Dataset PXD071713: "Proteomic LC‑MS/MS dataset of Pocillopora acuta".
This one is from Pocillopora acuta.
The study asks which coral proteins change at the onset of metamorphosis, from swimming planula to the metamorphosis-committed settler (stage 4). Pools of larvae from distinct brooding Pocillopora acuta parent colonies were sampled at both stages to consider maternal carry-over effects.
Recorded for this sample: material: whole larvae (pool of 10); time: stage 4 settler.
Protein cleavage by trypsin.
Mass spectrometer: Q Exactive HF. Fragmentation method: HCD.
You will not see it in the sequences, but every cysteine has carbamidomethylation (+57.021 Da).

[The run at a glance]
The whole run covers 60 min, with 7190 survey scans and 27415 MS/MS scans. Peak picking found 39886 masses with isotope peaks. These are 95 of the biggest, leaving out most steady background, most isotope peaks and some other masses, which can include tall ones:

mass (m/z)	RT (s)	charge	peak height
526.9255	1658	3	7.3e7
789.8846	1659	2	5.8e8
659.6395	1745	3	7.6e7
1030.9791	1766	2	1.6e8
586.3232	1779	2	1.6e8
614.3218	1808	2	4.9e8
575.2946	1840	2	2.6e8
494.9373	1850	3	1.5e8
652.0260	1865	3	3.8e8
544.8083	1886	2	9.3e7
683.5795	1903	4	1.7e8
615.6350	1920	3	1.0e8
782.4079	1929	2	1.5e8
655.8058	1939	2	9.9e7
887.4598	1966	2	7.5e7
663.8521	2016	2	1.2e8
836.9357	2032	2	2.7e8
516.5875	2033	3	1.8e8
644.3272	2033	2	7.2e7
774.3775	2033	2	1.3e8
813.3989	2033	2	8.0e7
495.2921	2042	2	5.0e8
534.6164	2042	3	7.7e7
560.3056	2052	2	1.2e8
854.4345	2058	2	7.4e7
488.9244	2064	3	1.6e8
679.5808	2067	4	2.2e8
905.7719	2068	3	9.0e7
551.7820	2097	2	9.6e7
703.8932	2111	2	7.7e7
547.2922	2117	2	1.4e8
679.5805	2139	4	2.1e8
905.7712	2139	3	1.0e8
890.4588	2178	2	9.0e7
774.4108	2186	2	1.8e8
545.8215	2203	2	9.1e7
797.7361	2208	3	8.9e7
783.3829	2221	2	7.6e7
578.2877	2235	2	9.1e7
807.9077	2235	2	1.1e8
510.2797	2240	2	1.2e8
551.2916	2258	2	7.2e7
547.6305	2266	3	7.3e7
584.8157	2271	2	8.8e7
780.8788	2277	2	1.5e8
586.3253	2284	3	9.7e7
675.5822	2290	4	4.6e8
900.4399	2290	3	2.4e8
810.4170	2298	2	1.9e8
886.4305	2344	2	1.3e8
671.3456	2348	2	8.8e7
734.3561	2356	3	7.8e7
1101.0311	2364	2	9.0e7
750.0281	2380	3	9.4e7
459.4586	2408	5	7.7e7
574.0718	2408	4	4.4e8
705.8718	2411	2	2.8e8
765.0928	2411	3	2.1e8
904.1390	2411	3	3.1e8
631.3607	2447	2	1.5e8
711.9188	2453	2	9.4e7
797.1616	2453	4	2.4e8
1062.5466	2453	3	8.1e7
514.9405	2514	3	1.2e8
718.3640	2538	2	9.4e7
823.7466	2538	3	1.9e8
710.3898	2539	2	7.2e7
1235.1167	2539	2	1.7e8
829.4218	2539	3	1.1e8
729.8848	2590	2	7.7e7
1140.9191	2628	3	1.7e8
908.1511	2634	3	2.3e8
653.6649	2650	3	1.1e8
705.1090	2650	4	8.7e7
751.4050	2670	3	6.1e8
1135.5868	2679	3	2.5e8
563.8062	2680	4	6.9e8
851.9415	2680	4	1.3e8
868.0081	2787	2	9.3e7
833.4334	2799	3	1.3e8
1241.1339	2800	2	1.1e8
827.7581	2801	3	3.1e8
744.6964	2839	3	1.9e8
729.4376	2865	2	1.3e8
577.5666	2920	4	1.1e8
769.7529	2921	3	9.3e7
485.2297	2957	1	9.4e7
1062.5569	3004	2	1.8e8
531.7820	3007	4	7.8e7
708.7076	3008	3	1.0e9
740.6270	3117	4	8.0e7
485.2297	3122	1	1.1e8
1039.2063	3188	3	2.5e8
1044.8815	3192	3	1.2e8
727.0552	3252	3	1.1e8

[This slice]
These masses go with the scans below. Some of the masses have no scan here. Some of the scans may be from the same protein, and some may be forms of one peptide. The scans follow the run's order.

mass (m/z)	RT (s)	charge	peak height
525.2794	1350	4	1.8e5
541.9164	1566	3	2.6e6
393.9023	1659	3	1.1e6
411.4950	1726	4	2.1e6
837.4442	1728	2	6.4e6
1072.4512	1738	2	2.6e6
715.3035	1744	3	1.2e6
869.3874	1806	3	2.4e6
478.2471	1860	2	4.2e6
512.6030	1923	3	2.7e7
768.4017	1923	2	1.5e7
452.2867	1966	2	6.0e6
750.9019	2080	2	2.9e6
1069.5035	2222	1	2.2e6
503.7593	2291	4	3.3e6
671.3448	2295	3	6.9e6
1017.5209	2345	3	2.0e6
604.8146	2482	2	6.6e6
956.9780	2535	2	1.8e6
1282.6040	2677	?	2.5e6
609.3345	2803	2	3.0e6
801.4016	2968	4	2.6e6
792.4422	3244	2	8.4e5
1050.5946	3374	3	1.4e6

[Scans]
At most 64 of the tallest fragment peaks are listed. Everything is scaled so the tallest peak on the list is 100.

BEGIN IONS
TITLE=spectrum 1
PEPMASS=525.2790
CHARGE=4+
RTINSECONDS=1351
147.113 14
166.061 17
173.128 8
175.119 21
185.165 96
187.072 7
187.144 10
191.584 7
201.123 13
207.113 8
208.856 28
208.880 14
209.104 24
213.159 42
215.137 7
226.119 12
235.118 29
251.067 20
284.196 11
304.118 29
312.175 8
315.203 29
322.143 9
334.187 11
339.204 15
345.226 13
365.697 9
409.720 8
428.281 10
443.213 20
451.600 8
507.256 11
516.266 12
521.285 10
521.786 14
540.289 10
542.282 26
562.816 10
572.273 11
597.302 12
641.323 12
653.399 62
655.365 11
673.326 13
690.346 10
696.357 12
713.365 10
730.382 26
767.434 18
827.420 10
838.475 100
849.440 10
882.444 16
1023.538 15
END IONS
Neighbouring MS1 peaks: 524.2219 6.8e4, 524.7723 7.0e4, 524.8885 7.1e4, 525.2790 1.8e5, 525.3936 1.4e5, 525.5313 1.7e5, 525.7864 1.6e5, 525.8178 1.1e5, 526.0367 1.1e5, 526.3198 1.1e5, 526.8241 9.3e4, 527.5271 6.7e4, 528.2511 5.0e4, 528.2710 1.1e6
Possible peptides:
  AHPHVLYASVGVHPHFTTK (fairly confident)
Fragment ions:
m/z 147.11: y1+
m/z 209.10: b2+
m/z 365.70: y6++
m/z 409.72: b7++
m/z 443.21: b4+
m/z 542.28: b5+
m/z 655.37: b6+
m/z 713.37: y6-NH3+
m/z 730.38: y6+
m/z 849.44: y7-H2O+
m/z 1023.54: y9+

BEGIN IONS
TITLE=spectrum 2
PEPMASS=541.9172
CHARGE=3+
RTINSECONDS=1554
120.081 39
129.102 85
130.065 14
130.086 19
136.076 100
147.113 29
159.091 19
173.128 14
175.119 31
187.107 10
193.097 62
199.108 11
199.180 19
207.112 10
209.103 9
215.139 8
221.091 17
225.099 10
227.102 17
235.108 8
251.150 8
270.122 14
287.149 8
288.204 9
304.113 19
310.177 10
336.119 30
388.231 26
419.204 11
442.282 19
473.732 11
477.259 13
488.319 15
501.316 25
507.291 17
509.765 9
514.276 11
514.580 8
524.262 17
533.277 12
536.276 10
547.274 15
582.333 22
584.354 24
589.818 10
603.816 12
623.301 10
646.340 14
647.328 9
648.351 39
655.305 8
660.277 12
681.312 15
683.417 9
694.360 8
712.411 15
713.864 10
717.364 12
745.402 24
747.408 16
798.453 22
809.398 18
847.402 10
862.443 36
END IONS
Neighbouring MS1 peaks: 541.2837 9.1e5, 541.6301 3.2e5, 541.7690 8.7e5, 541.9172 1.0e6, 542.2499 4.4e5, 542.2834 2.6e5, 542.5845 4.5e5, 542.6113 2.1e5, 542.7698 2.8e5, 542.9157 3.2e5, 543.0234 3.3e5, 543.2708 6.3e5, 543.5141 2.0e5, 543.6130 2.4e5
Possible peptides:
  QWYEAHYGM[+15.9949]PLGR (confident)
Fragment ions:
m/z 136.08: imm(Y)
m/z 159.09: imm(W)
m/z 175.12: y1+
m/z 287.15: a2+
m/z 442.28: y4+
m/z 473.73: y8++
m/z 582.33: y6-CH4SO+
m/z 623.30: y11-CH4SO++
m/z 646.34: y6+
m/z 655.31: y11++
m/z 660.28: b5-H2O+
m/z 745.40: y7-CH4SO+
m/z 809.40: y7+

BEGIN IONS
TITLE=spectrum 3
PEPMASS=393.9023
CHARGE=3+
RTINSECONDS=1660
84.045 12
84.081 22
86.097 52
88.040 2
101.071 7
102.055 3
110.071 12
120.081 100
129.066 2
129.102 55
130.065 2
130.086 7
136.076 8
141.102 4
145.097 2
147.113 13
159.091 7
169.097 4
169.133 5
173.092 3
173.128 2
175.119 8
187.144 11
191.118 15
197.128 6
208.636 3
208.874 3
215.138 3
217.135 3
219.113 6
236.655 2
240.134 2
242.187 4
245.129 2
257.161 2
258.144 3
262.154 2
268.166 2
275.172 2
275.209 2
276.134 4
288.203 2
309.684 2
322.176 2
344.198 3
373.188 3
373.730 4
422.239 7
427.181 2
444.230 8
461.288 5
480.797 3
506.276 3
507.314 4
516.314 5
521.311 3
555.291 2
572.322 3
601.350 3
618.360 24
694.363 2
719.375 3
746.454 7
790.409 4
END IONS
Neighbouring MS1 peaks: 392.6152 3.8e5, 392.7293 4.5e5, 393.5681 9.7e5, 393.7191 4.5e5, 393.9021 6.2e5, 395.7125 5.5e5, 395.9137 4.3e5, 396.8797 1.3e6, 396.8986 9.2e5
Possible peptides:
  FATLKPVFQK picked at isotope +1 (confident)
Fragment ions:
m/z 84.05: imm(Q-NH3)
m/z 84.08: imm(K-NH3)
m/z 86.10: imm(L/I)
m/z 101.07: imm(Q)
m/z 120.08: imm(F)
m/z 129.10: y1-H2O+
m/z 130.09: y1-NH3+
m/z 145.10: internal AT-CO
m/z 147.11: y1+
m/z 169.13: internal PV-CO
m/z 173.09: internal AT
m/z 187.14: internal TL-CO
m/z 191.12: a2+
m/z 197.13: internal PV
m/z 215.14: internal TL
m/z 219.11: b2+
m/z 242.19: internal LK
m/z 257.16: y2-H2O+
m/z 258.14: y2-NH3+
m/z 275.17: y2+
m/z 276.13: internal FQ
m/z 309.68: y5++
m/z 344.20: internal PVF
m/z 373.73: y6++
m/z 422.24: y3+
m/z 480.80: y8++
m/z 507.31: y9-H2O++
m/z 516.31: y9++
m/z 521.31: y4+
m/z 618.36: y5+
m/z 746.45: y6+

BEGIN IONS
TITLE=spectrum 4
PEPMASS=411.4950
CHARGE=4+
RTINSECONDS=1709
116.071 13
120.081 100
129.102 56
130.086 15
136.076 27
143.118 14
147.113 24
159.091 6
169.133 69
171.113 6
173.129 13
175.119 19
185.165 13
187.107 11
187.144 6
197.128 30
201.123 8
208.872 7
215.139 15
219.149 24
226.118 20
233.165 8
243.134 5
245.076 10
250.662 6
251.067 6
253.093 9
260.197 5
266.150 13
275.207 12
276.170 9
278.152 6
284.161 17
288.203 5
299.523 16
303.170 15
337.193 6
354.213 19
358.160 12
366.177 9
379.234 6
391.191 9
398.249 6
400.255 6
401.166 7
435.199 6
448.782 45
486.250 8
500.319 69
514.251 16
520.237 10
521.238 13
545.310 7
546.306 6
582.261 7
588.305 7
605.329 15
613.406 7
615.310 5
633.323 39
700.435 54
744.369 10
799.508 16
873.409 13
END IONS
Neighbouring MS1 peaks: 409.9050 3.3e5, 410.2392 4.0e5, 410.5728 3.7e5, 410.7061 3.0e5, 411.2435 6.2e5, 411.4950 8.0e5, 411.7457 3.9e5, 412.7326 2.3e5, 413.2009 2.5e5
Possible peptides:
  FKDEIIPVSIPQKK picked at isotope +1 (confident)
Fragment ions:
m/z 120.08: imm(F)
m/z 129.10: y1-H2O+
m/z 130.09: y1-NH3+
m/z 147.11: y1+
m/z 169.13: internal PV-CO
m/z 173.13: internal SI-CO
m/z 187.11: internal VS
m/z 197.13: internal PV
m/z 201.12: internal SI
m/z 215.14: internal EI-CO
m/z 226.12: internal PQ
m/z 243.13: internal EI
m/z 245.08: internal DE
m/z 250.66: y4++
m/z 266.15: internal PVS-H2O
m/z 275.21: y2+
m/z 276.17: b2+
m/z 284.16: internal PVS
m/z 299.52: y8+++
m/z 354.21: internal PQK
m/z 358.16: internal DEI
m/z 400.26: y7++
m/z 448.78: y8++
m/z 500.32: y4+
m/z 520.24: b4+
m/z 521.24: b4+ 13C
m/z 605.33: a5+
m/z 613.41: y5+
m/z 615.31: b5-H2O+
m/z 633.32: b5+
m/z 700.44: y6+
m/z 799.51: y7+

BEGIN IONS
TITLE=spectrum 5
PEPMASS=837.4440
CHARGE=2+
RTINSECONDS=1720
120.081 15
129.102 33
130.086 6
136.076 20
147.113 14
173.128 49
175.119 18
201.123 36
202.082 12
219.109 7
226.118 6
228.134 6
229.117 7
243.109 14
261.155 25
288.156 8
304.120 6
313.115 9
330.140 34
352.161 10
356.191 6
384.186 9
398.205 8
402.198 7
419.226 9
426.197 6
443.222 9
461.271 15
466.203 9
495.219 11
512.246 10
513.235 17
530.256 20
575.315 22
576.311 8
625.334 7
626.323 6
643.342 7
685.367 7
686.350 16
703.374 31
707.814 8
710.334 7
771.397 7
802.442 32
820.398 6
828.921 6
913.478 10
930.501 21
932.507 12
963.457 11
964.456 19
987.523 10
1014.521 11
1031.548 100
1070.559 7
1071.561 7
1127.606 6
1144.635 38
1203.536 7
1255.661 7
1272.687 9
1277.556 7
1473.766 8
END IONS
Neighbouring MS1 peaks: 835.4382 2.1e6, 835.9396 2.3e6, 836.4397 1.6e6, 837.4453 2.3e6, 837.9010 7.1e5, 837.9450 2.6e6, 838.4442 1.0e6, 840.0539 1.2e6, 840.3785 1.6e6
Possible peptides:
  SISNQITQVQNSLNK (confident)
Fragment ions:
m/z 129.10: y1-H2O+
m/z 130.09: y1-NH3+
m/z 147.11: y1+
m/z 173.13: a2+
m/z 201.12: b2+
m/z 202.08: internal SN
m/z 228.13: internal QV
m/z 243.11: internal NQ
m/z 261.16: y2+
m/z 288.16: b3+
m/z 330.14: internal SNQ
m/z 356.19: internal NQI
m/z 384.19: b4-H2O+
m/z 402.20: b4+
m/z 443.22: internal ISNQ
m/z 461.27: y4+
m/z 512.25: b5-H2O+
m/z 513.24: b5-NH3+
m/z 530.26: b5+
m/z 575.32: y5+
m/z 625.33: b6-H2O+
m/z 643.34: b6+
m/z 685.37: y6-H2O+
m/z 686.35: y6-NH3+
m/z 703.37: y6+
m/z 802.44: y7+
m/z 913.48: y8-NH3+
m/z 930.50: y8+
m/z 1014.52: y9-NH3+
m/z 1031.55: y9+
m/z 1127.61: y10-NH3+
m/z 1144.64: y10+
m/z 1255.66: y11-NH3+
m/z 1272.69: y11+
m/z 1473.77: y13+

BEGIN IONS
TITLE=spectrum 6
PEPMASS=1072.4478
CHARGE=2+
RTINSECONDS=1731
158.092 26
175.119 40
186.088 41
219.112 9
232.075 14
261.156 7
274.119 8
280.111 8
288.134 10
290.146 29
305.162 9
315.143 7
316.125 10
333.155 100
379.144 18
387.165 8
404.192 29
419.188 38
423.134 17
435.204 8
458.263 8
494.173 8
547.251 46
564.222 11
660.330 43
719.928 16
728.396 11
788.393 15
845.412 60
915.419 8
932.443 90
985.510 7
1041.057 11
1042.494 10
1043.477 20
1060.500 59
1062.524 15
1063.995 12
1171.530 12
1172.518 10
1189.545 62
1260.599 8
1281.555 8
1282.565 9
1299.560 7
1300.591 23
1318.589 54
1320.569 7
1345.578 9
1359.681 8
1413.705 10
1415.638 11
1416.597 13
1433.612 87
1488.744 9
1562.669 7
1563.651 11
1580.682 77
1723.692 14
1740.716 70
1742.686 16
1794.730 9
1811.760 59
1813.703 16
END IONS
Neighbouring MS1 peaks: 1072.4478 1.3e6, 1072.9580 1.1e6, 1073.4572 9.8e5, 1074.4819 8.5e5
Possible peptides:
  NAFACFDEEQSGQLQEDR (confident)
Fragment ions:
m/z 158.09: a2+
m/z 175.12: y1+
m/z 186.09: b2+
m/z 219.11: internal AF
m/z 232.08: internal AC
m/z 290.15: y2+
m/z 305.16: a3+
m/z 315.14: b3-H2O+
m/z 316.13: b3-NH3+
m/z 333.16: b3+
m/z 379.14: internal FAC
m/z 387.17: b4-NH3+
m/z 404.19: b4+
m/z 419.19: y3+
m/z 423.13: internal CFD
m/z 494.17: internal ACFD
m/z 547.25: y4+
m/z 564.22: b5+
m/z 660.33: y5+
m/z 788.39: y6+
m/z 845.41: y7+
m/z 915.42: y8-NH3+
m/z 932.44: y8+
m/z 1042.49: y9-H2O+
m/z 1043.48: y9-NH3+
m/z 1060.50: y9+
m/z 1171.53: y10-H2O+
m/z 1172.52: y10-NH3+
m/z 1189.55: y10+
m/z 1318.59: y11+
m/z 1416.60: y12-NH3+
m/z 1433.61: y12+
m/z 1562.67: y13-H2O+
m/z 1563.65: y13-NH3+
m/z 1580.68: y13+
m/z 1723.69: y14-NH3+
m/z 1740.72: y14+
m/z 1794.73: y15-NH3+
m/z 1811.76: y15+

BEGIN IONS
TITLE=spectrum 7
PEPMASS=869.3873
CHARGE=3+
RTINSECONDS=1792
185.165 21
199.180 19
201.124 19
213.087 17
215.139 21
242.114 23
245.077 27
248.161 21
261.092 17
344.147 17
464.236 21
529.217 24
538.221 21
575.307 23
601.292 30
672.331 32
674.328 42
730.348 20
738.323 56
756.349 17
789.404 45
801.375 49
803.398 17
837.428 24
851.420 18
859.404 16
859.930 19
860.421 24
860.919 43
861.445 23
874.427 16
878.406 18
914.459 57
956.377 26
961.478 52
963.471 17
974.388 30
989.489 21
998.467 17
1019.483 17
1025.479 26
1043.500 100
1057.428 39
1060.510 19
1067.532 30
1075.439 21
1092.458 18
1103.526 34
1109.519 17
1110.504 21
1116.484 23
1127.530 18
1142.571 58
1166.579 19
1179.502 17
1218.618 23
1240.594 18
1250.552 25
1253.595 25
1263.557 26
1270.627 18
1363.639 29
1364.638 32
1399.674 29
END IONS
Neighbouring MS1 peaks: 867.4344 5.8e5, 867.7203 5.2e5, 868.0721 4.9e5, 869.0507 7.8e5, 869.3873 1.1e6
Possible peptides:
  TPDDEDSTLTMEQVEIEAHSETK picked at isotope +1 (confident)
Fragment ions:
m/z 248.16: y2+
m/z 464.24: y4+
m/z 601.29: y5+
m/z 672.33: y6+
m/z 801.38: y7+
m/z 914.46: y8+
m/z 956.38: b9-H2O+
m/z 974.39: b9+
m/z 1043.50: y9+
m/z 1057.43: b10-H2O+
m/z 1075.44: b10+
m/z 1142.57: y10+
m/z 1179.50: b21++
m/z 1253.60: y11-NH3+
m/z 1270.63: y11+
m/z 1399.67: y12+

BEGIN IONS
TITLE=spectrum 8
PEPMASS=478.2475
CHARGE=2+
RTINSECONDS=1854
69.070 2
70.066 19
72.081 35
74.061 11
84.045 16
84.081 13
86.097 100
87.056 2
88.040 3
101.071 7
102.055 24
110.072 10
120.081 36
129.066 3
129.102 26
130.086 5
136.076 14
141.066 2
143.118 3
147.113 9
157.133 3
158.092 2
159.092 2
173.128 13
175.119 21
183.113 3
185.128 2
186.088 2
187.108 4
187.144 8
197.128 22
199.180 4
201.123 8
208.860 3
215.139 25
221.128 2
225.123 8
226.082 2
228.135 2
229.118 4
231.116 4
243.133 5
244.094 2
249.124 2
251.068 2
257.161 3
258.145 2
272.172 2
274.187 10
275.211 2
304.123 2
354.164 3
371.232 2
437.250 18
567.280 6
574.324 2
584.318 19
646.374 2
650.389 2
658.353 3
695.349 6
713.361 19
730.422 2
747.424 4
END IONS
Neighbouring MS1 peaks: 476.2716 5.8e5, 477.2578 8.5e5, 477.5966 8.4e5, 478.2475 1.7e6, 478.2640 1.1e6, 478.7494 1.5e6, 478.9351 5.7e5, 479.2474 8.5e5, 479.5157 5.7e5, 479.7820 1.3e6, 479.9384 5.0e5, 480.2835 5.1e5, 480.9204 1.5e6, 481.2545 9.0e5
Possible peptides:
  ELEFYVR (confident)
Fragment ions:
m/z 72.08: imm(V)
m/z 84.05: imm(E-H2O)
m/z 86.10: imm(L/I)
m/z 102.06: a1+
m/z 120.08: imm(F)
m/z 136.08: imm(Y)
m/z 158.09: y1-NH3+
m/z 175.12: y1+
m/z 215.14: a2+
m/z 225.12: b2-H2O+
m/z 243.13: b2+
m/z 257.16: y2-NH3+
m/z 274.19: y2+
m/z 354.16: b3-H2O+
m/z 437.25: y3+
m/z 584.32: y4+
m/z 695.35: y5-H2O+
m/z 713.36: y5+

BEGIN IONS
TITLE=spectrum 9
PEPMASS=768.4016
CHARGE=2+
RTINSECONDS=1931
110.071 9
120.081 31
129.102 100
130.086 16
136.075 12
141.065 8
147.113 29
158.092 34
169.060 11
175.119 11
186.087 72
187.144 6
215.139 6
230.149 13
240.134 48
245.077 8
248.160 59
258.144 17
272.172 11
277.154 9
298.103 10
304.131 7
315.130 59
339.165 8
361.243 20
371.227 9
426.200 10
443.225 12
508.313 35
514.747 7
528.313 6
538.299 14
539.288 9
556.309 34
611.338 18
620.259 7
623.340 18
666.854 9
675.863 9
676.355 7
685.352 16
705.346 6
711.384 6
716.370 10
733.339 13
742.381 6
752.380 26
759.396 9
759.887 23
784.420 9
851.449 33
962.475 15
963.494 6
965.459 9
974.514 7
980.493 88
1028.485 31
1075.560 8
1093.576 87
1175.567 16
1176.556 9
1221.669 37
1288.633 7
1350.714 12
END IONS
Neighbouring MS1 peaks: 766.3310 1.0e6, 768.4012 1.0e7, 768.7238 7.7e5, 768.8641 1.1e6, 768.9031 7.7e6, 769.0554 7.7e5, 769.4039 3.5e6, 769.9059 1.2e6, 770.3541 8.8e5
Possible peptides:
  DRWQEVVDFITK (fairly confident)
Fragment ions:
m/z 120.08: imm(F)
m/z 129.10: y1-H2O+
m/z 130.09: y1-NH3+
m/z 147.11: y1+
m/z 230.15: y2-H2O+
m/z 248.16: y2+
m/z 361.24: y3+
m/z 508.31: y4+
m/z 514.75: b8++
m/z 623.34: y5+
m/z 759.40: precursor-H2O++
m/z 759.89: precursor-NH3++
m/z 1028.49: b8+
m/z 1288.63: b10+

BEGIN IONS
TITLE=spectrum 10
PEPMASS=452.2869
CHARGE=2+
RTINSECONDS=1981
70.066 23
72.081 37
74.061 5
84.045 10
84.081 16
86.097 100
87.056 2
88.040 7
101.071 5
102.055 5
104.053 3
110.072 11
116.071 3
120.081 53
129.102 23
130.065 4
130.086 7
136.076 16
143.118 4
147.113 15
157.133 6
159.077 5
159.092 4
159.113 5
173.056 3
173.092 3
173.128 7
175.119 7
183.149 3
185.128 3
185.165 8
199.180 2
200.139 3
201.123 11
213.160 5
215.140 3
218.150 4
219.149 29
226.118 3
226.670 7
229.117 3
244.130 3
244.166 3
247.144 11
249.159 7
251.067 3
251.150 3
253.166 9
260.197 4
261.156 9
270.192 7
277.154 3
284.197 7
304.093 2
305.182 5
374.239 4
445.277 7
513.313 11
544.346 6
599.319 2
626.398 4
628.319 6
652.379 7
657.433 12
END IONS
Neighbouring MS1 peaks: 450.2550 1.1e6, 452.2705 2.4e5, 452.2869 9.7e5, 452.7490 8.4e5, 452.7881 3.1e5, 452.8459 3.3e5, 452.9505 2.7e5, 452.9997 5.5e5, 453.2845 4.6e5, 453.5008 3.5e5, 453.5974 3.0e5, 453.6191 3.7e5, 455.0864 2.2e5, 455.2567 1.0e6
Possible peptides:
  FVLVAINK (confident)
Fragment ions:
m/z 72.08: imm(V)
m/z 84.08: imm(K-NH3)
m/z 86.10: imm(L/I)
m/z 87.06: imm(N)
m/z 120.08: imm(F)
m/z 129.10: y1-H2O+
m/z 130.09: y1-NH3+
m/z 147.11: y1+
m/z 157.13: internal AI-CO
m/z 185.13: internal AI
m/z 185.17: internal VL-CO
m/z 213.16: internal VL
m/z 219.15: a2+
m/z 244.13: y2-NH3+
m/z 247.14: b2+
m/z 261.16: y2+
m/z 284.20: internal LVA
m/z 374.24: y3+
m/z 445.28: y4+
m/z 544.35: y5+
m/z 657.43: y6+

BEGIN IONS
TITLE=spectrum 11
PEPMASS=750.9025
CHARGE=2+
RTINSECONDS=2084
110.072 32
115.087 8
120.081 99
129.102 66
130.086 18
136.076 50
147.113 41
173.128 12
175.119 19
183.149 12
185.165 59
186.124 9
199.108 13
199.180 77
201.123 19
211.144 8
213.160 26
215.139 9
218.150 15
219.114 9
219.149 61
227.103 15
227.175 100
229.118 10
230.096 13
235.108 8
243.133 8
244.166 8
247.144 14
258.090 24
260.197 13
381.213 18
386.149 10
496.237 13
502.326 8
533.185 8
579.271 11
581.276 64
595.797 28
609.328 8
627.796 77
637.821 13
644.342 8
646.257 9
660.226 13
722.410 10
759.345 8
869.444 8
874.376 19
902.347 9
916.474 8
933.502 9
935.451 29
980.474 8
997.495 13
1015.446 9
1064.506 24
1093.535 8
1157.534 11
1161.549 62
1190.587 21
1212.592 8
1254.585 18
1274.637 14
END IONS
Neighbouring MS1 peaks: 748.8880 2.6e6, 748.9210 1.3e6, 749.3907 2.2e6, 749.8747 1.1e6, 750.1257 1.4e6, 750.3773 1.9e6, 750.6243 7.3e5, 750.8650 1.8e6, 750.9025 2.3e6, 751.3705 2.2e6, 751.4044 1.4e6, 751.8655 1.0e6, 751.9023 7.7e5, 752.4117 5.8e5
Possible peptides:
  IILPEGCTDIELK (confident)
Fragment ions:
m/z 129.10: y1-H2O+
m/z 130.09: y1-NH3+
m/z 147.11: y1+
m/z 199.18: a2+
m/z 227.18: b2+
m/z 260.20: y2+
m/z 502.33: y4+
m/z 581.28: y10++
m/z 637.82: y11++
m/z 660.23: internal PEGCTD
m/z 935.45: y8+
m/z 1064.51: y9+
m/z 1161.55: y10+
m/z 1274.64: y11+
Looks chimeric with: FVPCQM[+15.9949]LLDYAK [z=2] - y2+ 218.15, b2+ 247.14, y3+ 381.21, y4+ 496.24, y5+ 609.33, y6+ 722.41, y7+ 869.44, y9+ 1157.53, y10+ 1254.59

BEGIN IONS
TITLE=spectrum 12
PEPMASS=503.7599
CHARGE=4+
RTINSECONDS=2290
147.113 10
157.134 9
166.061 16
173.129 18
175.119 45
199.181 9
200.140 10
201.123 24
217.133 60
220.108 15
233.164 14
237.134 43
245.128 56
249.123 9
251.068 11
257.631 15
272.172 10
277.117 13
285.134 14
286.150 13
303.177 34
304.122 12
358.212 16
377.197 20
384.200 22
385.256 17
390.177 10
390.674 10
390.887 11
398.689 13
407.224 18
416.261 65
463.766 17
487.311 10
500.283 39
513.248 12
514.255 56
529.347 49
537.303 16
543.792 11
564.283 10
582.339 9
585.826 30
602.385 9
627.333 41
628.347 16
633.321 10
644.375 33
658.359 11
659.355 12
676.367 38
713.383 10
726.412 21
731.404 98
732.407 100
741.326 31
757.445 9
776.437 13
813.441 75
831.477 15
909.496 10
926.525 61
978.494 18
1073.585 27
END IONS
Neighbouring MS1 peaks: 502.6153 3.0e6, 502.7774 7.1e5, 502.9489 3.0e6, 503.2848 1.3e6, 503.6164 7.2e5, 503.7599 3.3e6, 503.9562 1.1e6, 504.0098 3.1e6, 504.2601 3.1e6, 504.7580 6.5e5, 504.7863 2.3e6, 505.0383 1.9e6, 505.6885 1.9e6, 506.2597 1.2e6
Possible peptides:
  VHFENNTPFLSVLHMAR (confident)
Fragment ions:
m/z 175.12: y1+
m/z 237.13: b2+
m/z 257.63: y4++
m/z 358.21: internal PFL
m/z 377.20: y3+
m/z 384.20: b3+
m/z 390.89: y10+++
m/z 407.22: y7++
m/z 463.77: y8++
m/z 513.25: b4+
m/z 514.26: y4+
m/z 537.30: y9++
m/z 585.83: y10++
m/z 627.33: y5+
m/z 726.41: y6+
m/z 741.33: b6+
m/z 813.44: y7+
m/z 909.50: y8-NH3+
m/z 926.53: y8+
m/z 1073.59: y9+
Looks chimeric with: AKFESLVSDLIQR [z=3] - b2+ 200.14, y2+ 303.18, y3+ 416.26, y4+ 529.35, y5+ 644.38, b6+ 676.37, y6+ 731.40

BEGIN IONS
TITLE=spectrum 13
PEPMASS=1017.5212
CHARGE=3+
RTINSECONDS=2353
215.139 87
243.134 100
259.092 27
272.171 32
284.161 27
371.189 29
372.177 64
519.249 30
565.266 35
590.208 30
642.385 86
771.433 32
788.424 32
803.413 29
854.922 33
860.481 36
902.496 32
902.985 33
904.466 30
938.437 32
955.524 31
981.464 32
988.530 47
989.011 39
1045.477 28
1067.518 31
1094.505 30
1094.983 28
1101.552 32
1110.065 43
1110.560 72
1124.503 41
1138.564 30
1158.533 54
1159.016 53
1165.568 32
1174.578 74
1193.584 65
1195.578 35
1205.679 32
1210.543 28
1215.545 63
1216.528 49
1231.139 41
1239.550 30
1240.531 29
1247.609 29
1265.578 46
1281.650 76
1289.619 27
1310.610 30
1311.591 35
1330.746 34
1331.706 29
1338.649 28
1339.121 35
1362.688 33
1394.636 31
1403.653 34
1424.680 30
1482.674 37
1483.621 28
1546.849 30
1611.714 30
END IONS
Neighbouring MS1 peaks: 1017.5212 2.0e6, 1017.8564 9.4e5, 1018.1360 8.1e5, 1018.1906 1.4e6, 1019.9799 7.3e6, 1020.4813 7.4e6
Possible peptides:
  VSTSLTLENEGDSAVGHFHLAIEPALVDK picked at isotope +1 (fairly confident)
Fragment ions:
m/z 642.39: y6+
m/z 771.43: y7+
m/z 902.50: y17++
m/z 988.53: y19++
m/z 1101.55: y21-NH3++
m/z 1110.07: y21++
m/z 1110.56: y21++ 13C
m/z 1165.57: y22-H2O++
m/z 1174.58: y22++
m/z 1195.58: b23-H2O++
m/z 1205.68: y11+
m/z 1231.14: y23++
m/z 1281.65: y24++
m/z 1546.85: y14+

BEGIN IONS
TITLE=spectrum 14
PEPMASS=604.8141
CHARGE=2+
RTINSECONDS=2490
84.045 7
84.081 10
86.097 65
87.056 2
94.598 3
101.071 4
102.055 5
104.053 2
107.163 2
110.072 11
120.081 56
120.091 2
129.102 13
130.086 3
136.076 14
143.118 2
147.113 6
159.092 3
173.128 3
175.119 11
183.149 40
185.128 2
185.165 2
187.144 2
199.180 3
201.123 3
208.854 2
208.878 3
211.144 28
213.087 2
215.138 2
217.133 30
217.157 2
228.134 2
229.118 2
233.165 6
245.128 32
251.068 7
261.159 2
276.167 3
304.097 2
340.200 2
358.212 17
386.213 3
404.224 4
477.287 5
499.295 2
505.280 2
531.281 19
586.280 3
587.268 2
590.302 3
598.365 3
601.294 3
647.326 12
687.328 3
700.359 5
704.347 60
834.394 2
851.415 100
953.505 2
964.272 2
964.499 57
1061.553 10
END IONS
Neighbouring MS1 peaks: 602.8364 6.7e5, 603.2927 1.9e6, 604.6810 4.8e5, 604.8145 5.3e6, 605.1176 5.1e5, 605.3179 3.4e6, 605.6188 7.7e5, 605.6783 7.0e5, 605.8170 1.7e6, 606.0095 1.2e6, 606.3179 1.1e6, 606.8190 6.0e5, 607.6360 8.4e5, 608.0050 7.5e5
Possible peptides:
  FPLFGGWQTR (confident)
Fragment ions:
m/z 84.05: imm(Q-NH3)
m/z 86.10: imm(L/I)
m/z 101.07: imm(Q)
m/z 120.08: imm(F)
m/z 159.09: imm(W)
m/z 175.12: y1+
m/z 183.15: internal PL-CO
m/z 211.14: internal PL
m/z 217.13: a2+
m/z 233.17: internal LF-CO
m/z 245.13: b2+
m/z 261.16: internal LF
m/z 276.17: y2+
m/z 340.20: b3-H2O+
m/z 358.21: b3+
m/z 386.21: y3-H2O+
m/z 404.22: y3+
m/z 477.29: a4+
m/z 505.28: b4+
m/z 531.28: y9++
m/z 590.30: y4+
m/z 647.33: y5+
m/z 704.35: y6+
m/z 834.39: y7-NH3+
m/z 851.42: y7+
m/z 964.50: y8+
m/z 1061.55: y9+

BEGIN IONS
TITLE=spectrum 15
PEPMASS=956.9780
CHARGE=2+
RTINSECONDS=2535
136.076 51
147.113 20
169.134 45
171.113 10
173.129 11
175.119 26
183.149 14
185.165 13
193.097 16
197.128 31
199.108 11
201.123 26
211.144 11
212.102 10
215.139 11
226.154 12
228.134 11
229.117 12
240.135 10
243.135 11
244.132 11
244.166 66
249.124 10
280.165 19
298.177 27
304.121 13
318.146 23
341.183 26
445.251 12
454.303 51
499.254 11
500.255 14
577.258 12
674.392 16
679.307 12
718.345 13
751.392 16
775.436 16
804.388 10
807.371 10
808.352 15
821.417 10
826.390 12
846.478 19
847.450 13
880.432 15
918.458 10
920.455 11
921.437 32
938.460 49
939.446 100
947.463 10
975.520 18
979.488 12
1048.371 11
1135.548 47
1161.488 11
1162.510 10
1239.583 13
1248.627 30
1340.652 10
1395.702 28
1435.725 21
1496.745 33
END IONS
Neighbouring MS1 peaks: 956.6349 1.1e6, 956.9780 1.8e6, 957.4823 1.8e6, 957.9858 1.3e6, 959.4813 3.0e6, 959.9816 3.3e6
Possible peptides:
  GYPVTFLCEATGYPLPK (confident)
Fragment ions:
m/z 136.08: imm(Y)
m/z 147.11: y1+
m/z 193.10: a2+
m/z 226.15: y2-H2O+
m/z 244.17: y2+
m/z 280.17: internal PVT-H2O
m/z 298.18: internal PVT
m/z 318.15: b3+
m/z 454.30: y4+
m/z 500.26: b5-H2O+
m/z 674.39: y6+
m/z 775.44: y7+
m/z 846.48: y8+
m/z 938.46: b8+
m/z 975.52: y9+
m/z 1135.55: y10+
m/z 1239.58: b11+
m/z 1248.63: y11+
m/z 1395.70: y12+
m/z 1496.75: y13+

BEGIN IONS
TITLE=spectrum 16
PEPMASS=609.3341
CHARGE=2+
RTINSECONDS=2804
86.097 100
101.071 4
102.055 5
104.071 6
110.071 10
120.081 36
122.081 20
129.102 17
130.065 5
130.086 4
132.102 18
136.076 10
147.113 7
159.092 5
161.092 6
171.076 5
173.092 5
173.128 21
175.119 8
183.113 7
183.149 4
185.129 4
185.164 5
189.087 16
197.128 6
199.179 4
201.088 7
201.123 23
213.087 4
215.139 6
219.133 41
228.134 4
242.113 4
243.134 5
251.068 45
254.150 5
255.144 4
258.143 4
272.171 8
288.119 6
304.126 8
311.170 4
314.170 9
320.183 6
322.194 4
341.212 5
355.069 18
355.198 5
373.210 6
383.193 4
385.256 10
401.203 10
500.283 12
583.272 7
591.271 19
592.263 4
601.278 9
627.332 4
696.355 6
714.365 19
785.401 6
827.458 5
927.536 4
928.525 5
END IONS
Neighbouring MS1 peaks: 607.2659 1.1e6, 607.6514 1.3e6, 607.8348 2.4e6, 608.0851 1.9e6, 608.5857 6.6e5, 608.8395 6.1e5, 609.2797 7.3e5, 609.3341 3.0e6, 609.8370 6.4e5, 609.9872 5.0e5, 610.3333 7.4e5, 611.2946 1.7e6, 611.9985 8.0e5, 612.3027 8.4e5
Possible peptides:
  LSAEIEALATSL (confident)
Fragment ions:
m/z 86.10: imm(L/I)
m/z 102.06: imm(E)
m/z 132.10: y1+
m/z 173.13: a2+
m/z 183.11: b2-H2O+
m/z 201.12: b2+
m/z 219.13: y2+
m/z 254.15: b3-H2O+
m/z 288.12: internal SAE
m/z 314.17: internal AEI
m/z 320.18: y3+
m/z 373.21: y4-H2O+
m/z 383.19: b4-H2O+
m/z 401.20: b4+
m/z 696.36: b7-H2O+
m/z 714.37: b7+
m/z 827.46: b8+

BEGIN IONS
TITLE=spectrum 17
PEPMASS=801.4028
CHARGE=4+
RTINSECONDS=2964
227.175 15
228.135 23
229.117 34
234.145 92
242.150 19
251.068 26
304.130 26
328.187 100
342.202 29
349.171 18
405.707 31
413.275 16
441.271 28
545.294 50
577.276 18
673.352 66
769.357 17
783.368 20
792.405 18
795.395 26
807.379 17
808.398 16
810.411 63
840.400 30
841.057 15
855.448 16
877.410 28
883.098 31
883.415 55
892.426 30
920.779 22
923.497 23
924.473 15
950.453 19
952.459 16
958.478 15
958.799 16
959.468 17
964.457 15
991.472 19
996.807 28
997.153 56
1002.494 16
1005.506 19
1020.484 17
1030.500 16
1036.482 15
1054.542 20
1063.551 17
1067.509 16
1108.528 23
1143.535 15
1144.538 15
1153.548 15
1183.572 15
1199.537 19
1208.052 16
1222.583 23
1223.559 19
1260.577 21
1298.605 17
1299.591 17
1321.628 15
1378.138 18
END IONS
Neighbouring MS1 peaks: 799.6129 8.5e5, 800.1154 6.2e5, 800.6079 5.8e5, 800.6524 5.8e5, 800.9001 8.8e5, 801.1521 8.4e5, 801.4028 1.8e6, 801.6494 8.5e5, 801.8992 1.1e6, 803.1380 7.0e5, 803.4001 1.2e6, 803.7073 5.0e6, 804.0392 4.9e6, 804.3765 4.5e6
Possible peptides:
  LVDLLQTLGDRFSDAEIDEM[+15.9949]LHGAPVDSK picked at isotope +2 (fairly confident)
Fragment ions:
m/z 234.15: y2+
m/z 328.19: b3+
m/z 342.20: internal DLL
m/z 349.17: y3+
m/z 405.71: y8++
m/z 413.28: a4+
m/z 441.27: b4+
m/z 545.29: y5+
m/z 673.35: y7+
m/z 792.41: y8-H2O+
m/z 810.41: y8+
m/z 840.40: y23+++
m/z 920.78: y25+++
m/z 923.50: y9+
m/z 958.48: y26+++
m/z 996.81: y27+++

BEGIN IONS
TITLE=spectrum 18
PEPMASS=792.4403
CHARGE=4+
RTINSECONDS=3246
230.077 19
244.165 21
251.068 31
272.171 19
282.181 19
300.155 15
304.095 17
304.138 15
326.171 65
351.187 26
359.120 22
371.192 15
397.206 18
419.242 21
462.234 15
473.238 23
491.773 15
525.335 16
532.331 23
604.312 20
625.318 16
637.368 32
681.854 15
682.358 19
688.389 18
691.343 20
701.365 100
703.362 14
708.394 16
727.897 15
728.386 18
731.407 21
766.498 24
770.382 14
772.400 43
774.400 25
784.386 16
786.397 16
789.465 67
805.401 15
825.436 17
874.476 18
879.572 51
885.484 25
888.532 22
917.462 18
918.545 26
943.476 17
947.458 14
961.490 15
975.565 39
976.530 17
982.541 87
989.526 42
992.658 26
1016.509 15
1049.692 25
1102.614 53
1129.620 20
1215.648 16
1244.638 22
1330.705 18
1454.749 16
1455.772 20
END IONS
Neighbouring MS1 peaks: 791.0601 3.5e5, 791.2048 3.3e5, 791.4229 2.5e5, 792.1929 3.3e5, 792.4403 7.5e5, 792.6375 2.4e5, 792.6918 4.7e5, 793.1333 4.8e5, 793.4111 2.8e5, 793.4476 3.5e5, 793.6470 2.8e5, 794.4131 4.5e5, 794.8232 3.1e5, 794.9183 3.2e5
Possible peptides:
  LGVKPLASIIGFADASVAPIDFPIAPAAAM[+15.9949]PK picked at isotope +2 (fairly confident)
Fragment ions:
m/z 244.17: y2+
m/z 282.18: internal PLA
m/z 326.17: internal PID
m/z 351.19: y7++
m/z 397.21: internal APID
m/z 462.23: y4+
m/z 473.24: internal PIDF
m/z 491.77: y10++
m/z 525.34: b11++
m/z 604.31: y6+
m/z 637.37: y7-CH4SO+
m/z 701.37: y7+
m/z 727.90: y14++
m/z 772.40: y8+
m/z 879.57: b9+
m/z 885.48: y9+
m/z 918.55: y10-CH4SO+
m/z 982.54: y10+
m/z 992.66: b10+
m/z 1129.62: y11+
m/z 1244.64: y12+
m/z 1454.75: y14+

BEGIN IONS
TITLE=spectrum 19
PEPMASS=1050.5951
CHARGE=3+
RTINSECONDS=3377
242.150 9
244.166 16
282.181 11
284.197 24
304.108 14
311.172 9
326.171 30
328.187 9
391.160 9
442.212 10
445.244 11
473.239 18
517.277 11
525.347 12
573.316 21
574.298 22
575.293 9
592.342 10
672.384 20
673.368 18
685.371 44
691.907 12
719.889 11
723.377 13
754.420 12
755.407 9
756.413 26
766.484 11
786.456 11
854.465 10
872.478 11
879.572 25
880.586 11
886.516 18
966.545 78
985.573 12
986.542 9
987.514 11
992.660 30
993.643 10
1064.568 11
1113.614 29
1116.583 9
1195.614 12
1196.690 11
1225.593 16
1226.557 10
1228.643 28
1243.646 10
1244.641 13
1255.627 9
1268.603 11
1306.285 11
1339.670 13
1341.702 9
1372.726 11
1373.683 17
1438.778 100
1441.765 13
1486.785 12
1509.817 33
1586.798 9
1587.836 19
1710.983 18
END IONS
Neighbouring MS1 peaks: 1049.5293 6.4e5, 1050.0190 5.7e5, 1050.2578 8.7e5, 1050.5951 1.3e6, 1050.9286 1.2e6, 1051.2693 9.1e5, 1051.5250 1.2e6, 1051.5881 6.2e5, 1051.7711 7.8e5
Possible peptides:
  LGVKPLASIIGFADASVAPIDFPIAPAAAMPK picked at isotope +1 (fairly confident)
Fragment ions:
m/z 244.17: y2+
m/z 282.18: internal PLA
m/z 284.20: internal IIG
m/z 311.17: internal APAA
m/z 326.17: internal PID
m/z 391.16: internal GFAD
m/z 442.21: internal PAAAM
m/z 473.24: internal PIDF
m/z 517.28: y5+
m/z 685.37: y7+
m/z 691.91: b14++
m/z 719.89: y14++
m/z 755.41: y15++
m/z 756.41: y8+
m/z 766.48: b8+
m/z 879.57: b9+
m/z 966.55: y10+
m/z 992.66: b10+
m/z 1113.61: y11+
m/z 1228.64: y12+
m/z 1438.78: y14+
m/z 1509.82: y15+
m/z 1710.98: b18+

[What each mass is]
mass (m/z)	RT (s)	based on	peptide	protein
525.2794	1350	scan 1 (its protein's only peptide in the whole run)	AHPHVLYASVGVHPHFTTK	Deoxyribonuclease TATDN1 (A0A3M6T6B1) (rests on one peptide)
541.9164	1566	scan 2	QWYEAHYGM[+15.9949]PLGR	40S ribosomal protein S8 (A0A3M6U2E3)
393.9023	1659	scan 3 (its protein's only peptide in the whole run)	FATLKPVFQK picked at isotope +1	acetyl-CoA C-acetyltransferase (A0A3M6V215) (rests on one peptide)
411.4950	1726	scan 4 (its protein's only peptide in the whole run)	FKDEIIPVSIPQKK picked at isotope +1	acetyl-CoA C-acetyltransferase (A0A3M6V215) (rests on one peptide)
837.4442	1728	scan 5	SISNQITQVQNSLNK	Dolichyl-diphosphooligosaccharide--protein glycosyltransferase subunit 1 (A0A3M6TRI0)
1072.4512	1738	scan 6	NAFACFDEEQSGQLQEDR	EF-hand domain-containing protein (A0AAU9X2M9)
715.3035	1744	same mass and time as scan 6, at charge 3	NAFACFDEEQSGQLQEDR	EF-hand domain-containing protein (A0AAU9X2M9)
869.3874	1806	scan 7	TPDDEDSTLTMEQVEIEAHSETK picked at isotope +1	Dolichyl-diphosphooligosaccharide--protein glycosyltransferase subunit 1 (A0A3M6TRI0)
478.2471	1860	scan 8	ELEFYVR	40S ribosomal protein S8 (A0A3M6U2E3)
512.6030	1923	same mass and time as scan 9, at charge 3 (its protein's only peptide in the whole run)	DRWQEVVDFITK	Uncharacterized protein (A0AAU9VWJ3) (rests on one peptide)
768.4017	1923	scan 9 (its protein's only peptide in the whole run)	DRWQEVVDFITK	Uncharacterized protein (A0AAU9VWJ3) (rests on one peptide)
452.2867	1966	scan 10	FVLVAINK	Uncharacterized protein (A0AAU9WN53)
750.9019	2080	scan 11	IILPEGCTDIELK	Dolichyl-diphosphooligosaccharide--protein glycosyltransferase subunit 1 (A0A3M6TRI0)
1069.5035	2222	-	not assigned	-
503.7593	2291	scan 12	VHFENNTPFLSVLHMAR	Dolichyl-diphosphooligosaccharide--protein glycosyltransferase subunit 1 (A0A3M6TRI0)
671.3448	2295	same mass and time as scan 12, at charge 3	VHFENNTPFLSVLHMAR	Dolichyl-diphosphooligosaccharide--protein glycosyltransferase subunit 1 (A0A3M6TRI0)
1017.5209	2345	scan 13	VSTSLTLENEGDSAVGHFHLAIEPALVDK picked at isotope +1	Dolichyl-diphosphooligosaccharide--protein glycosyltransferase subunit 1 (A0A3M6TRI0)
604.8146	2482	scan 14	FPLFGGWQTR	Dolichyl-diphosphooligosaccharide--protein glycosyltransferase subunit 1 (A0A3M6TRI0)
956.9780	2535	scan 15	GYPVTFLCEATGYPLPK	Uncharacterized protein (A0AAU9WN53)
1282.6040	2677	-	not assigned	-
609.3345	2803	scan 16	LSAEIEALATSL	Dolichyl-diphosphooligosaccharide--protein glycosyltransferase subunit 1 (A0A3M6TRI0)
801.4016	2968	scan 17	LVDLLQTLGDRFSDAEIDEM[+15.9949]LHGAPVDSK picked at isotope +2	EF-hand domain-containing protein (A0AAU9X2M9)
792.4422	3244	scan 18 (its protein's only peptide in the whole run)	LGVKPLASIIGFADASVAPIDFPIAPAAAM[+15.9949]PK picked at isotope +2	acetyl-CoA C-acetyltransferase (A0A3M6V215) (rests on one peptide)
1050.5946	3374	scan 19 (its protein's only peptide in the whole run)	LGVKPLASIIGFADASVAPIDFPIAPAAAMPK picked at isotope +1	acetyl-CoA C-acetyltransferase (A0A3M6V215) (rests on one peptide)

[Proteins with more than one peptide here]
- Scans 2 and 8: 2 peptides of 40S ribosomal protein S8 (pdam_00013603, A0A3M6U2E3, Pocillopora damicornis). These scans cover residues 96-108 and 180-186 of its 194 residues.
- Scans 3, 4, 18 and 19: 3 peptides of acetyl-CoA C-acetyltransferase (pdam_00007310, A0A3M6V215, Pocillopora damicornis). These scans cover residues 267-280, 301-310 and 341-372 of its 464 residues.
- Scans 5, 7, 11, 12, 13, 14 and 16: 7 peptides of Dolichyl-diphosphooligosaccharide--protein glycosyltransferase subunit 1 (pdam_00019803, A0A3M6TRI0, Pocillopora damicornis). These scans cover residues 48-76, 86-108, 213-229, 315-324, 367-379, 520-534 and 591-602 of its 602 residues.
- Scans 6 and 17: 2 peptides of EF-hand domain-containing protein (PMEA_00015712, A0AAU9X2M9, Pocillopora meandrina). These scans cover residues 105-151 of its 170 residues.
- Scans 10 and 15: 2 peptides of Uncharacterized protein (PMEA_00008411, A0AAU9WN53, Pocillopora meandrina). These scans cover residues 217-233 and 651-658 of its 700 residues.